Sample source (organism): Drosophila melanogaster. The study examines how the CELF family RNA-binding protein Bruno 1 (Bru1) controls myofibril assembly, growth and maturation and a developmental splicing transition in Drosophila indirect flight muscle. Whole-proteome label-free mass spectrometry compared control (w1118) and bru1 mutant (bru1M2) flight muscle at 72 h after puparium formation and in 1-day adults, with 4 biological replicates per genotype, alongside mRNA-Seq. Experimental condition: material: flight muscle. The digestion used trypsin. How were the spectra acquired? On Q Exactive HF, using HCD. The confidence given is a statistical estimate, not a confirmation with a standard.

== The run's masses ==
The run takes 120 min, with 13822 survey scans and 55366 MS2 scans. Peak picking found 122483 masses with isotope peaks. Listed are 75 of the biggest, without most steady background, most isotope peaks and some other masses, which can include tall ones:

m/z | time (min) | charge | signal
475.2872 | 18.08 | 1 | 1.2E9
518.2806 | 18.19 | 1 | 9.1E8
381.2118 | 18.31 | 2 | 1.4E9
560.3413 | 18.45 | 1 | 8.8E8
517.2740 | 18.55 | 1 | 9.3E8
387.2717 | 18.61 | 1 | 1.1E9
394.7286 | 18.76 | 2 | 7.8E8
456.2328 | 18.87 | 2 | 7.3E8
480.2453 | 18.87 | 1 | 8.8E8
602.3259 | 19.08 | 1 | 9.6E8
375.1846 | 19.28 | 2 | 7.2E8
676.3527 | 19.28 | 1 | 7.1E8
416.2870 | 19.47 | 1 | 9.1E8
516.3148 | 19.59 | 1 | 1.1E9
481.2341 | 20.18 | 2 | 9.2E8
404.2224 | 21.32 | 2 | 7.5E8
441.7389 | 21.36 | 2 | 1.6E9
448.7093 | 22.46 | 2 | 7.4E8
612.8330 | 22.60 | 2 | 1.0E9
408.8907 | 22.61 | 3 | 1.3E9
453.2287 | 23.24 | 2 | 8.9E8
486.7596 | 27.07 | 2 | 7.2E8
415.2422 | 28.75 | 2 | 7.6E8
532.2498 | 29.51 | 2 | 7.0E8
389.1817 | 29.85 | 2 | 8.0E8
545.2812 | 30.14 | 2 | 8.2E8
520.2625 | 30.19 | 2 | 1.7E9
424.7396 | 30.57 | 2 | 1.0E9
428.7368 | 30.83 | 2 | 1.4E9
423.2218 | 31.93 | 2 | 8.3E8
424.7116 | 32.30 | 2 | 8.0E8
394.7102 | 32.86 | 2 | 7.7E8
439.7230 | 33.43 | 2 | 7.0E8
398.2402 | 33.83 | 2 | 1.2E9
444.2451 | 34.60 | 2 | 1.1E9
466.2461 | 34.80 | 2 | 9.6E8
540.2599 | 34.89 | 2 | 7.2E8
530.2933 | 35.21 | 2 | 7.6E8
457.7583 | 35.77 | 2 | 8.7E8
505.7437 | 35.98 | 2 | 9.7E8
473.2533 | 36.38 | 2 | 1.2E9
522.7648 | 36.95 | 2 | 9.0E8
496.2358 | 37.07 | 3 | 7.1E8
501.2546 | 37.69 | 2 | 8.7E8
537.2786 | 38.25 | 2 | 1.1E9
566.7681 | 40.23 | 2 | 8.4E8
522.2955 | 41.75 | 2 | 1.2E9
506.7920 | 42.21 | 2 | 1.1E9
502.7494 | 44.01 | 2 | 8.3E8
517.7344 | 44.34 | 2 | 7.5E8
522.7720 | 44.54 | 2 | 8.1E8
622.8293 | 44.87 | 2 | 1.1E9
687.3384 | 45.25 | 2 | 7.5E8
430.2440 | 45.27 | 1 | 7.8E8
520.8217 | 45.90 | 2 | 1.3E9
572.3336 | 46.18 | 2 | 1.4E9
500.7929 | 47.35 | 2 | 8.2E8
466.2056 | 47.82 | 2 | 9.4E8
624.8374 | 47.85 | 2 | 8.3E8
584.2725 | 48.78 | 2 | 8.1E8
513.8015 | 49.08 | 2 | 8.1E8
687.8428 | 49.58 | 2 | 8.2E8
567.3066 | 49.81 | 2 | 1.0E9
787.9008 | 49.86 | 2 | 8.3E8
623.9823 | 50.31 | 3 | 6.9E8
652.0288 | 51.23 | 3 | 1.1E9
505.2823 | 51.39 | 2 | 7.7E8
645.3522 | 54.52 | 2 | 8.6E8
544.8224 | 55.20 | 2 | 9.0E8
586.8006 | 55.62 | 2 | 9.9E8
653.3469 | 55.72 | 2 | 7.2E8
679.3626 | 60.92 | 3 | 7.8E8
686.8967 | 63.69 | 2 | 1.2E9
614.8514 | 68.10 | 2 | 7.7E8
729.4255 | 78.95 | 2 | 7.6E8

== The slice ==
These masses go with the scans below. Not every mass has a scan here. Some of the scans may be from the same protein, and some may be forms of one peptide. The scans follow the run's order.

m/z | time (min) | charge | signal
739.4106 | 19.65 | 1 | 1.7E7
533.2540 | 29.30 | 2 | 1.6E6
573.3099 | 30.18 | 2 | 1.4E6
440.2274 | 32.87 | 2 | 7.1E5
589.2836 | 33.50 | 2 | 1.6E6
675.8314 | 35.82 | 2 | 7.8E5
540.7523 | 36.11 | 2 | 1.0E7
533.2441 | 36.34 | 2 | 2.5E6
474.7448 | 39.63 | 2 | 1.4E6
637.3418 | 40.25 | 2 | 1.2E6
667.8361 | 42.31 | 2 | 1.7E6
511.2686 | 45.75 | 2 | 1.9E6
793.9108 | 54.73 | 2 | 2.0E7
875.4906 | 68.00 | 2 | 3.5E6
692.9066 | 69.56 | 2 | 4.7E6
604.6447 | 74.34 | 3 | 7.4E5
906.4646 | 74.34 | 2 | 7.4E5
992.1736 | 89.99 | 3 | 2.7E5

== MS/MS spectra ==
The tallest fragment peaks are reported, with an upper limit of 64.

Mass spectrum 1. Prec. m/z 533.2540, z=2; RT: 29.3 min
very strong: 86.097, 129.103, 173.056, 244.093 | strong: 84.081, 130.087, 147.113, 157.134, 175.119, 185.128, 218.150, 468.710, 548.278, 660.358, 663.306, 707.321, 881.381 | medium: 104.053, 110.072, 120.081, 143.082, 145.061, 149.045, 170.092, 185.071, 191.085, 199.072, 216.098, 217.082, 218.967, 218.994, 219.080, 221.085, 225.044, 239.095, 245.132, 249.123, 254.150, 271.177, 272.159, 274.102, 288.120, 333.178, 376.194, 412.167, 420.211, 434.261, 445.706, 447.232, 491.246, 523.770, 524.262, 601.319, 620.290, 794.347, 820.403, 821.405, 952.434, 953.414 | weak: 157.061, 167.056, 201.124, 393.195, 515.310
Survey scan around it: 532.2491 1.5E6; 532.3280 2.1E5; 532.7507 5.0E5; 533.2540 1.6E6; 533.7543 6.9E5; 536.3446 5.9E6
Suggested sequence: LASMDTASNR (99%)
From: Uncharacterized protein, isoform D (Dmel\CG18304, M9PCE3)
Ion assignments:
y1 175.119
y3 376.194
y4 447.232
y5 548.278
y6 663.306
y7 794.347
y8 881.381
b2 185.128
b3 272.159
b3-H2O 254.150
a2 157.134
internal DTA 288.120
imm L/I 86.097
imm M 104.053
Probable second peptide in the scan: DGAISEASDAK [z=2] - y1 147.113, b2 173.056, y2 218.150, b3 244.093, y3 333.178, y4 420.211, y5 491.246, y6 620.290, y7 707.321, y8 820.403

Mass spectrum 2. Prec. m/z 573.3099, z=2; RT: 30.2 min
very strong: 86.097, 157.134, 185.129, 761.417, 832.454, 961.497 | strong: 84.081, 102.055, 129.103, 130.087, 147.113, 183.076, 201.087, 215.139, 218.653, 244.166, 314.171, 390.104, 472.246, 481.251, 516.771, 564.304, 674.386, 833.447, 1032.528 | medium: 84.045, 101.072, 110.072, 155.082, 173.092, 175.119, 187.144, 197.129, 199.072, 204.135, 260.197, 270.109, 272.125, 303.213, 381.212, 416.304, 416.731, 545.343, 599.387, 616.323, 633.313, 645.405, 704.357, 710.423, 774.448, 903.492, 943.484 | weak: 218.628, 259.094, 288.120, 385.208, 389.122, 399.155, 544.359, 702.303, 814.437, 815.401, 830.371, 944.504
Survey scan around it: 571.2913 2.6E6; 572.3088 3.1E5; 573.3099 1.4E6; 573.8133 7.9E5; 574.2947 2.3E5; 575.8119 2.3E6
Suggested sequence: LAEASEELRK (99%)
From: Uncharacterized protein, isoform D (Dmel\CG18304, M9PCE3)
Ion assignments:
y1 147.113
y2 303.213
y4 545.343
y5 674.386
y6 761.417
y6++ 381.212
y7 832.454
y7++ 416.731
y8 961.497
y8++ 481.251
y9 1032.528
y9++ 516.771
b2 185.129
b3 314.171
b4 385.208
b5 472.246
y1-H2O 129.103
y1-NH3 130.087
y7-H2O 814.437
y8-H2O 943.484
a2 157.134
precursor-H2O++ 564.304
internal AE-CO 173.092
internal AE-H2O 183.076
internal AE 201.087
internal EE 259.094
internal EAS-H2O 270.109
internal AEA 272.125
internal EAS 288.120
imm E-H2O 84.045
imm K-NH3 84.081
imm L/I 86.097
imm E 102.055

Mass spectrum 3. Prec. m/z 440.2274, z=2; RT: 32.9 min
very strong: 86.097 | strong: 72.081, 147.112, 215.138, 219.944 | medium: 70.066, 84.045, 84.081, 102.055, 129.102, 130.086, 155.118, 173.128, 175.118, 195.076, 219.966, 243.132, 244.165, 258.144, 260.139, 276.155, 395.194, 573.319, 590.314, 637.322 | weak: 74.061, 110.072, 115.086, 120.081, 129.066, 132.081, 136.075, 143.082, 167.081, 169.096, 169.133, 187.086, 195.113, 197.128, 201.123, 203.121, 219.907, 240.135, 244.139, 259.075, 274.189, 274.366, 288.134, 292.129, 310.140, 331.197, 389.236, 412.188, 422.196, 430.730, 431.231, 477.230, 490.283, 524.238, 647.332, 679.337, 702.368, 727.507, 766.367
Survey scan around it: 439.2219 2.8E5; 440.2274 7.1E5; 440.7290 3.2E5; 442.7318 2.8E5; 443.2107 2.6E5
Suggested sequence: LELETM(+15.99)K (98%)
From: Uncharacterized protein, isoform D (Dmel\CG18304, M9PCE3)
Ion assignments:
y1 147.112
y3 395.194
y4 524.238
y5 637.322
y6 766.367
b2 243.132
y1-H2O 129.102
y1-NH3 130.086
y3-CH4SO 331.197
y5-CH4SO 573.319
y6-CH4SO 702.368
a2 215.138
imm T 74.061
imm E-H2O 84.045
imm K-NH3 84.081
imm L/I 86.097
imm E 102.055

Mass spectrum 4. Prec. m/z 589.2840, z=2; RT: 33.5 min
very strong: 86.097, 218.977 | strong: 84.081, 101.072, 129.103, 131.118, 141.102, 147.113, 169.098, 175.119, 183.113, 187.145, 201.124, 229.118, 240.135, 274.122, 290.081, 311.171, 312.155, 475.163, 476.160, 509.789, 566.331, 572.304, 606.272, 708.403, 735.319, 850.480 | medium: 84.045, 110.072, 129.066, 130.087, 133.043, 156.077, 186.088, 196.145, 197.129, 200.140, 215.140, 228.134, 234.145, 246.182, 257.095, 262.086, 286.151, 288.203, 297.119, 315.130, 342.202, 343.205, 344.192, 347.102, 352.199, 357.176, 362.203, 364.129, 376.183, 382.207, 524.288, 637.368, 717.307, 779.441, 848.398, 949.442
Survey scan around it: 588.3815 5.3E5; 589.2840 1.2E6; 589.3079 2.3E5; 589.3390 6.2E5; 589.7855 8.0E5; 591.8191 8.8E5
Suggested sequence: LDTLETENDK (99%)
From: Uncharacterized protein, isoform D (Dmel\CG18304, M9PCE3)
Ion assignments:
y1 147.113
y3 376.183
y5 606.272
y6 735.319
y7 848.398
y8 949.442
b2 229.118
y1-H2O 129.103
y1-NH3 130.087
y6-H2O 717.307
b3-H2O 312.155
a2 201.124
imm E-H2O 84.045
imm K-NH3 84.081
imm L/I 86.097

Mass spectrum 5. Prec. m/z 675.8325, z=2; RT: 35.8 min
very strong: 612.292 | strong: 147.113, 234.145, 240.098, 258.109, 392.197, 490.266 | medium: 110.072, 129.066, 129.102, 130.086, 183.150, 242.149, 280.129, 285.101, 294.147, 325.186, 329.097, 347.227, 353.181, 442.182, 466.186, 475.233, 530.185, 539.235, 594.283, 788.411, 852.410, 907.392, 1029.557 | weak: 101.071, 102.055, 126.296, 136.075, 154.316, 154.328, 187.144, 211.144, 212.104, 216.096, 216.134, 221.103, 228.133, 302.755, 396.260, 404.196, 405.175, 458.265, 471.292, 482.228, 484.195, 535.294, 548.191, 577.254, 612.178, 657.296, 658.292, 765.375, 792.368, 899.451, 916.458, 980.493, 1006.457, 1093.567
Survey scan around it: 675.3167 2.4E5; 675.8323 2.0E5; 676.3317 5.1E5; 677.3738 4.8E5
Suggested sequence: EQLQSTELQM(+15.99)K (99%)
From: Uncharacterized protein, isoform D (Dmel\CG18304, M9PCE3)
Ion assignments:
y1 147.113
y2 294.147
y4 535.294
y6 765.375
y7 852.410
y9 1093.567
b2 258.109
y1-H2O 129.102
y1-NH3 130.086
y3-H2O 404.196
y3-NH3 405.175
y4-CH4SO 471.292
y7-CH4SO 788.411
y9-CH4SO 1029.557
b2-H2O 240.098
b3-H2O 353.181
b4-NH3 482.228
a1 102.055
imm Q 101.071

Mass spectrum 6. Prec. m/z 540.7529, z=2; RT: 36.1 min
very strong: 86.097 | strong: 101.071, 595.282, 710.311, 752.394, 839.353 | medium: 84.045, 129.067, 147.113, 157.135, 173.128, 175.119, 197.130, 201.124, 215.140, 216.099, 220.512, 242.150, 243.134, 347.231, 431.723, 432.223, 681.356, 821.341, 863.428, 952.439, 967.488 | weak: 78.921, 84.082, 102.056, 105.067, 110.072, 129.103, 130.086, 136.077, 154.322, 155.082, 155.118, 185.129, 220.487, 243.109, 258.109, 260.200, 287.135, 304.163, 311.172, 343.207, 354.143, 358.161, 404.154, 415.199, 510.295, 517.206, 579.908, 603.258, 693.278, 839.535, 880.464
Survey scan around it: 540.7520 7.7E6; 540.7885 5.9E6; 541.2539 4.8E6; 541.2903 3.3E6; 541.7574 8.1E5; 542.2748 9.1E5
Suggested sequence: QLESMESEK (80%)
From: Protein bicaudal D (BicD, P16568), if the peptide is right
Ion assignments:
y1 147.113
y6 710.311
y7 839.353
y8 952.439
b2 242.150
y1-H2O 129.103
y1-NH3 130.086
y6-NH3 693.278
y7-H2O 821.341
a1 101.071
imm E-H2O 84.045
imm K-NH3 84.082
imm L/I 86.097
imm E 102.056
Probable second peptide in the scan: LSQAGNYSIK [z=2] - b2 201.124, y2 260.200, y3 347.231, y4 510.295, y8 880.464, y9 967.488

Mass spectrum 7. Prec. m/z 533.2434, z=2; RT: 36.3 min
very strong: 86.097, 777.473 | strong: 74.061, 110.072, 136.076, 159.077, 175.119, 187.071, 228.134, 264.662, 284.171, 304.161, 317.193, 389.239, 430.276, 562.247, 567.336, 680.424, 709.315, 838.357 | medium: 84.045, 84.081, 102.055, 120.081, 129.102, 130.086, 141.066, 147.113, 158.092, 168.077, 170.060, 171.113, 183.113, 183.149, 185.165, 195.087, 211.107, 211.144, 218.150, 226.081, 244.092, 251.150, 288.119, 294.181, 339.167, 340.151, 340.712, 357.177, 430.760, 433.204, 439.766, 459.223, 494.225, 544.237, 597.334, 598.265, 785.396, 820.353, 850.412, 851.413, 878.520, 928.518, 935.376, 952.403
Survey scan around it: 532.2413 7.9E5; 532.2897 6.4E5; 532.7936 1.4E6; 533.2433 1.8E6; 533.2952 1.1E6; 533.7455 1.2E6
Suggested sequence: LNEFEEER (90%)
From: Uncharacterized protein, isoform D (Dmel\CG18304, M9PCE3)
Ion assignments:
y1 175.119
y2 304.161
y3 433.204
y4 562.247
y5 709.315
y6 838.357
y7 952.403
b2 228.134
b3 357.177
y1-NH3 158.092
y4-H2O 544.237
y6-H2O 820.353
y7-NH3 935.376
b2-NH3 211.107
b3-H2O 339.167
b3-NH3 340.151
imm E-H2O 84.045
imm L/I 86.097
imm E 102.055
imm F 120.081
Probable second peptide in the scan: GETPLHLAAR [z=2] - b2 187.071, b3 288.119, y3 317.193, y4 430.276, y5 567.336, y6 680.424, y7 777.473, y8 878.520

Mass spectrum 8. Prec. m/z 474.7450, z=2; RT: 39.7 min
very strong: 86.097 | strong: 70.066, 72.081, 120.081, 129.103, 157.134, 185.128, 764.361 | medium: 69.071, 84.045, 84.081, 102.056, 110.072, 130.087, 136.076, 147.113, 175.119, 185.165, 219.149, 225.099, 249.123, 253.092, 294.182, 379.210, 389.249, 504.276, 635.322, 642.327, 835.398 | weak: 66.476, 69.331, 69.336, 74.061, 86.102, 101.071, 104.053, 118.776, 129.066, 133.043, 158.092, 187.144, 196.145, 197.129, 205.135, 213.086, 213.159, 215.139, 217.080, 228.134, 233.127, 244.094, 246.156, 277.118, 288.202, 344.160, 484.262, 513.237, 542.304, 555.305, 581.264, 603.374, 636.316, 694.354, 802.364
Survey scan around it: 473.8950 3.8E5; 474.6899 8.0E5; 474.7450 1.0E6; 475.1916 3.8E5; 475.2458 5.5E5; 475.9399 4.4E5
Suggested sequence: IAEMDTIR (99%)
From: Uncharacterized protein, isoform D (Dmel\CG18304, M9PCE3)
Ion assignments:
y1 175.119
y2 288.202
y3 389.249
y4 504.276
y5 635.322
y6 764.361
y7 835.398
b2 185.128
y1-NH3 158.092
a2 157.134
internal TI-CO 187.144
internal TI-H2O 197.129
internal TI 215.139
internal DT 217.080
imm T 74.061
imm E-H2O 84.045
imm L/I 86.097
imm E 102.056
imm M 104.053

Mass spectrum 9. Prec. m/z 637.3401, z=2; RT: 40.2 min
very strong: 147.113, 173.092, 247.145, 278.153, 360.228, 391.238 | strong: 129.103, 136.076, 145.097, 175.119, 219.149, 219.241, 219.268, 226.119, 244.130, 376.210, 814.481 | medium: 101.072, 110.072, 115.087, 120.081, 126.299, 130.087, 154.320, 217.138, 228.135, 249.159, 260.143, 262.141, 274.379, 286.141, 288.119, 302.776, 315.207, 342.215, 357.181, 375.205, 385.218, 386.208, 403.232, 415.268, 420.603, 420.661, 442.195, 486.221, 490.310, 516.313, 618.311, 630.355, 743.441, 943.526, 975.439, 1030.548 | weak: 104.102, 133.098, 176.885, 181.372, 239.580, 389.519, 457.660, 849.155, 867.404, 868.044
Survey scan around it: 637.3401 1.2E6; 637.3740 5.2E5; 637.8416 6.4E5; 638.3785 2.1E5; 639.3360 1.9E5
Suggested sequence: TAASEALNLQQK (99%)
From: Uncharacterized protein, isoform D (Dmel\CG18304, M9PCE3)
Ion assignments:
y1 147.113
y3 403.232
y4 516.313
y5 630.355
y6 743.441
y7 814.481
y8 943.526
y9 1030.548
b2 173.092
b3 244.130
y1-H2O 129.103
y1-NH3 130.087
y3-H2O 385.218
y3-NH3 386.208
b3-H2O 226.119
b5-H2O 442.195
a2 145.097
internal ASE 288.119
imm Q 101.072

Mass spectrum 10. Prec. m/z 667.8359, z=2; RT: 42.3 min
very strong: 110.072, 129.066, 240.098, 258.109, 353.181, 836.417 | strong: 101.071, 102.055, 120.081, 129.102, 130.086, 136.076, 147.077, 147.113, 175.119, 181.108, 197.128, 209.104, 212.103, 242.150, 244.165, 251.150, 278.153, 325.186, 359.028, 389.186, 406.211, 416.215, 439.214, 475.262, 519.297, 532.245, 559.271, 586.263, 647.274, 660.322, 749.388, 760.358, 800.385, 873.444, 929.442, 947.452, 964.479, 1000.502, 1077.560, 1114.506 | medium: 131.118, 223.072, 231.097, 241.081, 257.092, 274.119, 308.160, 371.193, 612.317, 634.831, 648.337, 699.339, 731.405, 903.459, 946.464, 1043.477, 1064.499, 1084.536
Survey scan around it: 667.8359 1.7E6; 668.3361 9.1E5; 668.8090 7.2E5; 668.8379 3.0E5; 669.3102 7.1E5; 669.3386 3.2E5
Relative to scan 5, this peptide measures about 15.99 Da lighter. Recurring here: that scan's b2 and y1. Shifted by that mass: scan 5's y2 to 278.153, y4 to 519.297, y6 to 749.388, y7 to 836.417, y9 to 1077.560.
Suggested sequence: EQLQSTELQMK (99%)
From: Uncharacterized protein, isoform D (Dmel\CG18304, M9PCE3)
Ion assignments:
y1 147.113
y2 278.153
y3 406.211
y4 519.297
y5 648.337
y6 749.388
y7 836.417
y8 964.479
y9 1077.560
b2 258.109
b3 371.193
y1-H2O 129.102
y1-NH3 130.086
y3-NH3 389.186
y8-H2O 946.464
y8-NH3 947.452
b2-H2O 240.098
b2-NH3 241.081
b3-H2O 353.181
a1 102.055
internal TE 231.097
internal QL 242.150
imm Q 101.071

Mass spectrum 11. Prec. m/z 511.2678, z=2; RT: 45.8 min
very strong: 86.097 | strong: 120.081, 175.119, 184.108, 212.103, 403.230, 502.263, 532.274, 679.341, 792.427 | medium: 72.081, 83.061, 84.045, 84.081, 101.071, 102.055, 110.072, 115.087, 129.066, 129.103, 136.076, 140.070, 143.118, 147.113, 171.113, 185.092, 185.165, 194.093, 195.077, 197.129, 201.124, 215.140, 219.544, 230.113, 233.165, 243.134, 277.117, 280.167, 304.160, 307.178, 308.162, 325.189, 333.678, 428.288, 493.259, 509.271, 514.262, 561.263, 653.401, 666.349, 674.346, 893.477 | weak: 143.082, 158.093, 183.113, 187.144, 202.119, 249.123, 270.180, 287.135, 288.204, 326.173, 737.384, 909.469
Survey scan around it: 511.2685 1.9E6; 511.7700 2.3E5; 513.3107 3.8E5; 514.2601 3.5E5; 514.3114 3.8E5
Suggested sequence: QTLFEVER (99%)
From: Uncharacterized protein, isoform D (Dmel\CG18304, M9PCE3)
Ion assignments:
y1 175.119
y2 304.160
y3 403.230
y4 532.274
y5 679.341
y6 792.427
y7 893.477
b2 230.113
y1-NH3 158.093
y2-NH3 287.135
y4-H2O 514.262
b2-H2O 212.103
b3-H2O 325.189
b3-NH3 326.173
a1 101.071
a2 202.119
precursor-H2O++ 502.263
internal TL-CO 187.144
internal TL-H2O 197.129
internal TL 215.140
internal FE-CO 249.123
internal FE 277.117
imm V 72.081
imm E-H2O 84.045
imm L/I 86.097
imm E 102.055
imm F 120.081

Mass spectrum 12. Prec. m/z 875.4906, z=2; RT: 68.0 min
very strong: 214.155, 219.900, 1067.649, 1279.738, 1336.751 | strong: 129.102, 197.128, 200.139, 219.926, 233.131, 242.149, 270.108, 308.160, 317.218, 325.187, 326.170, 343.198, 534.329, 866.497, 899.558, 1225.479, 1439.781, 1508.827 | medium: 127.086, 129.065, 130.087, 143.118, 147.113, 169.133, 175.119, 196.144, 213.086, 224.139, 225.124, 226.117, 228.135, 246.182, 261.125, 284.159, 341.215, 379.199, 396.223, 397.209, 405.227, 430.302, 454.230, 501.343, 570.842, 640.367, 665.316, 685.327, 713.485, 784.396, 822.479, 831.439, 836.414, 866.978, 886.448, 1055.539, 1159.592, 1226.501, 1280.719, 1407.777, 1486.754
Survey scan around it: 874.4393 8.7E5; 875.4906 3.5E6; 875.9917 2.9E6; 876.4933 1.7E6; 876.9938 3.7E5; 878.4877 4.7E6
Suggested sequence: QITAGPDPAGELVALAVK (99%)
From: RE18169p (Dmel\CG12576, Q9VR57)
Ion assignments:
y1 147.113
y2 246.182
y3 317.218
y4 430.302
y5 501.343
y7 713.485
y9 899.558
y11 1067.649
y11++ 534.329
y13 1279.738
y13++ 640.367
y14 1336.751
y15 1407.777
y16 1508.827
b2 242.149
b3 343.198
y1-H2O 129.102
y1-NH3 130.087
b2-H2O 224.139
b2-NH3 225.124
b3-H2O 325.187
b3-NH3 326.170
b4-H2O 396.223
b4-NH3 397.209
b5-NH3 454.230
b7-H2O 665.316
a2 214.155
precursor-H2O++ 866.497
precursor-NH3++ 866.978
internal AG 129.065
internal PD 213.086
internal AGP 226.117
internal GPD 270.108

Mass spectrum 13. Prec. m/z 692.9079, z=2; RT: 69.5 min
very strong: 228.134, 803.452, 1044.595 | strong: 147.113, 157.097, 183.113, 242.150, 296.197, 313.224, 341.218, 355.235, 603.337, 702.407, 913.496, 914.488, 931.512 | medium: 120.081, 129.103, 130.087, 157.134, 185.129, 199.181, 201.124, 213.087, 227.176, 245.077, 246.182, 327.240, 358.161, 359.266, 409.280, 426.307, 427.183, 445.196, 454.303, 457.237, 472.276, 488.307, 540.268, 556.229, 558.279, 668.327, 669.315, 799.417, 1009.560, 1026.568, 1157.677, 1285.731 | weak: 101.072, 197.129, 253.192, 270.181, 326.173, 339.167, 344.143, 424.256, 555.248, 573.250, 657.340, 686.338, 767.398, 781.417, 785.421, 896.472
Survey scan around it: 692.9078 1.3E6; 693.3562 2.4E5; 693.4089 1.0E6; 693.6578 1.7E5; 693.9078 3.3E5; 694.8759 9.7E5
Suggested sequence: VGALLQTVDELVK (99%)
From: Uncharacterized protein, isoform D (Dmel\CG18304, M9PCE3)
Ion assignments:
y1 147.113
y2 246.182
y3 359.266
y4 488.307
y5 603.337
y6 702.407
y7 803.452
y8 931.512
y9 1044.595
y10 1157.677
y12 1285.731
b2 157.097
b3 228.134
b4 341.218
b5 454.303
y1-NH3 130.087
y8-H2O 913.496
y8-NH3 914.488
a2 129.103
a4 313.224
a5 426.307
internal AL-CO 157.134
internal TV-H2O 183.113
internal AL 185.129
internal LL-CO 199.181
internal TV 201.124
internal LL 227.176
internal LQ 242.150
internal DE 245.077
internal VDE 344.143
internal LLQ 355.235
internal DEL 358.161
internal TVDE 445.196
imm Q 101.072

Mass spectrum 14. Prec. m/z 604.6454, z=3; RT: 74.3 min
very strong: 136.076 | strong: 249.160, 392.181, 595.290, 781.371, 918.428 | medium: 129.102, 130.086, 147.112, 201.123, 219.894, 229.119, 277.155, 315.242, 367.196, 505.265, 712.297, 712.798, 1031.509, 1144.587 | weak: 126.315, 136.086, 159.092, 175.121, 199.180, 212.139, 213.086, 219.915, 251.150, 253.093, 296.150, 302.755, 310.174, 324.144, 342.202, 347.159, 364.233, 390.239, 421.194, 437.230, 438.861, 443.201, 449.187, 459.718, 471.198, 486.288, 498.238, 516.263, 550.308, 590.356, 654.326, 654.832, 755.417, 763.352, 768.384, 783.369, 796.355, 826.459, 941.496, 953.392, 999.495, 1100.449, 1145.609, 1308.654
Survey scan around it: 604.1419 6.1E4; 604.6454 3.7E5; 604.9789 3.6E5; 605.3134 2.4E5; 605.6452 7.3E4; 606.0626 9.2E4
Suggested sequence: YLDLYLIHWPMGYK (99%)
From: Aldo-keto reductase 1B (Ar1, M9PF61)
Ion assignments:
y1 147.112
y2 310.174
y3 367.196
y4 498.238
y5 595.290
y6 781.371
y7 918.428
y7++ 459.718
y8 1031.509
y8++ 516.263
y9 1144.587
y10++ 654.326
y12++ 768.384
b2 277.155
b3 392.181
b4 505.265
y1-H2O 129.102
y1-NH3 130.086
a2 249.160
internal LD-CO 201.123
internal LD 229.119
internal IH 251.150
internal HW-CO 296.150
internal HW 324.144
internal LDL 342.202
internal LIH 364.233
internal LYL 390.239
internal IHW 437.230
internal PMGY 449.187
imm Y 136.076
imm W 159.092
y10++ isotope 654.832

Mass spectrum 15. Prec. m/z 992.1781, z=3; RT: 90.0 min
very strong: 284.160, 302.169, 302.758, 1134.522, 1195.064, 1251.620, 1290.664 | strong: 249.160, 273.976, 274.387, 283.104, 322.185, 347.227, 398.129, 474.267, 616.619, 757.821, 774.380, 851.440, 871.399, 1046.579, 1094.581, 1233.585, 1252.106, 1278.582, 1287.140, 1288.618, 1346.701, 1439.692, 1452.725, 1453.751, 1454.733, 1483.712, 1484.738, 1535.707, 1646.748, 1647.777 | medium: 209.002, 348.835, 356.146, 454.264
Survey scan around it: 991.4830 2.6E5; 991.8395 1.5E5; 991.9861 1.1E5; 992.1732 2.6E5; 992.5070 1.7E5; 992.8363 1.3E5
Suggested sequence: STLVALSDDLAQLYHLVC(+57.02)TVNGETPTR picked at isotope +1 (90%)
From: Protein bicaudal D (BicD, P16568)
Ion assignments:
y4 474.267
y7 774.380
y10 1134.522
y11 1233.585
y13 1483.712
y21++ 1195.064
y22++ 1251.620
y23++ 1287.140
b3 302.169
b3-H2O 284.160
b5-H2O 454.264

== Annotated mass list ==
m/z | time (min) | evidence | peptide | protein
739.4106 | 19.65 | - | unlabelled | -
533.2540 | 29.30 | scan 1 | LASMDTASNR | Uncharacterized protein, isoform D (M9PCE3)
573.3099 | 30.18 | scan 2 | LAEASEELRK | Uncharacterized protein, isoform D (M9PCE3)
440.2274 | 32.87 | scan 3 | LELETM(+15.99)K | Uncharacterized protein, isoform D (M9PCE3)
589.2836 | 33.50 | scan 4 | LDTLETENDK | Uncharacterized protein, isoform D (M9PCE3)
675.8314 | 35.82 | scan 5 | EQLQSTELQM(+15.99)K | Uncharacterized protein, isoform D (M9PCE3)
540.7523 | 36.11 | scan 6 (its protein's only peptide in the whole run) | QLESMESEK (uncertain) | BicD, if the peptide is right (rests on one peptide)
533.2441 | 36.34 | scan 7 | LNEFEEER | Uncharacterized protein, isoform D (M9PCE3)
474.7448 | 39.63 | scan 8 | IAEMDTIR | Uncharacterized protein, isoform D (M9PCE3)
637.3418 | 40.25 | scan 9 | TAASEALNLQQK | Uncharacterized protein, isoform D (M9PCE3)
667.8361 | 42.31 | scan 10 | EQLQSTELQMK | Uncharacterized protein, isoform D (M9PCE3)
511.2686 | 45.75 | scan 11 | QTLFEVER | Uncharacterized protein, isoform D (M9PCE3)
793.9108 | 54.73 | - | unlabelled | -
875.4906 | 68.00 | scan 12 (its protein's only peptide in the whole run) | QITAGPDPAGELVALAVK | RE18169p (Q9VR57) (rests on one peptide)
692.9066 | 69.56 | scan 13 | VGALLQTVDELVK | Uncharacterized protein, isoform D (M9PCE3)
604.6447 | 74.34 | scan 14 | YLDLYLIHWPMGYK | Ar1
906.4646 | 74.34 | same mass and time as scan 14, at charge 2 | YLDLYLIHWPMGYK | Ar1
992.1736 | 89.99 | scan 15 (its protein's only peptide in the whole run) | STLVALSDDLAQLYHLVC(+57.02)TVNGETPTR picked at isotope +1 | BicD (rests on one peptide)

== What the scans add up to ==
- Scans 1, 2, 3, 4, 5, 7, 8, 9, 10, 11 and 13: 10 peptides of Uncharacterized protein, isoform D (Dmel\CG18304, M9PCE3). These scans cover residues 362-368, 386-407, 866-875, 1190-1197, 1305-1315, 1437-1444, 1487-1494, 1574-1586 and 1641-1650 of its 1901 residues.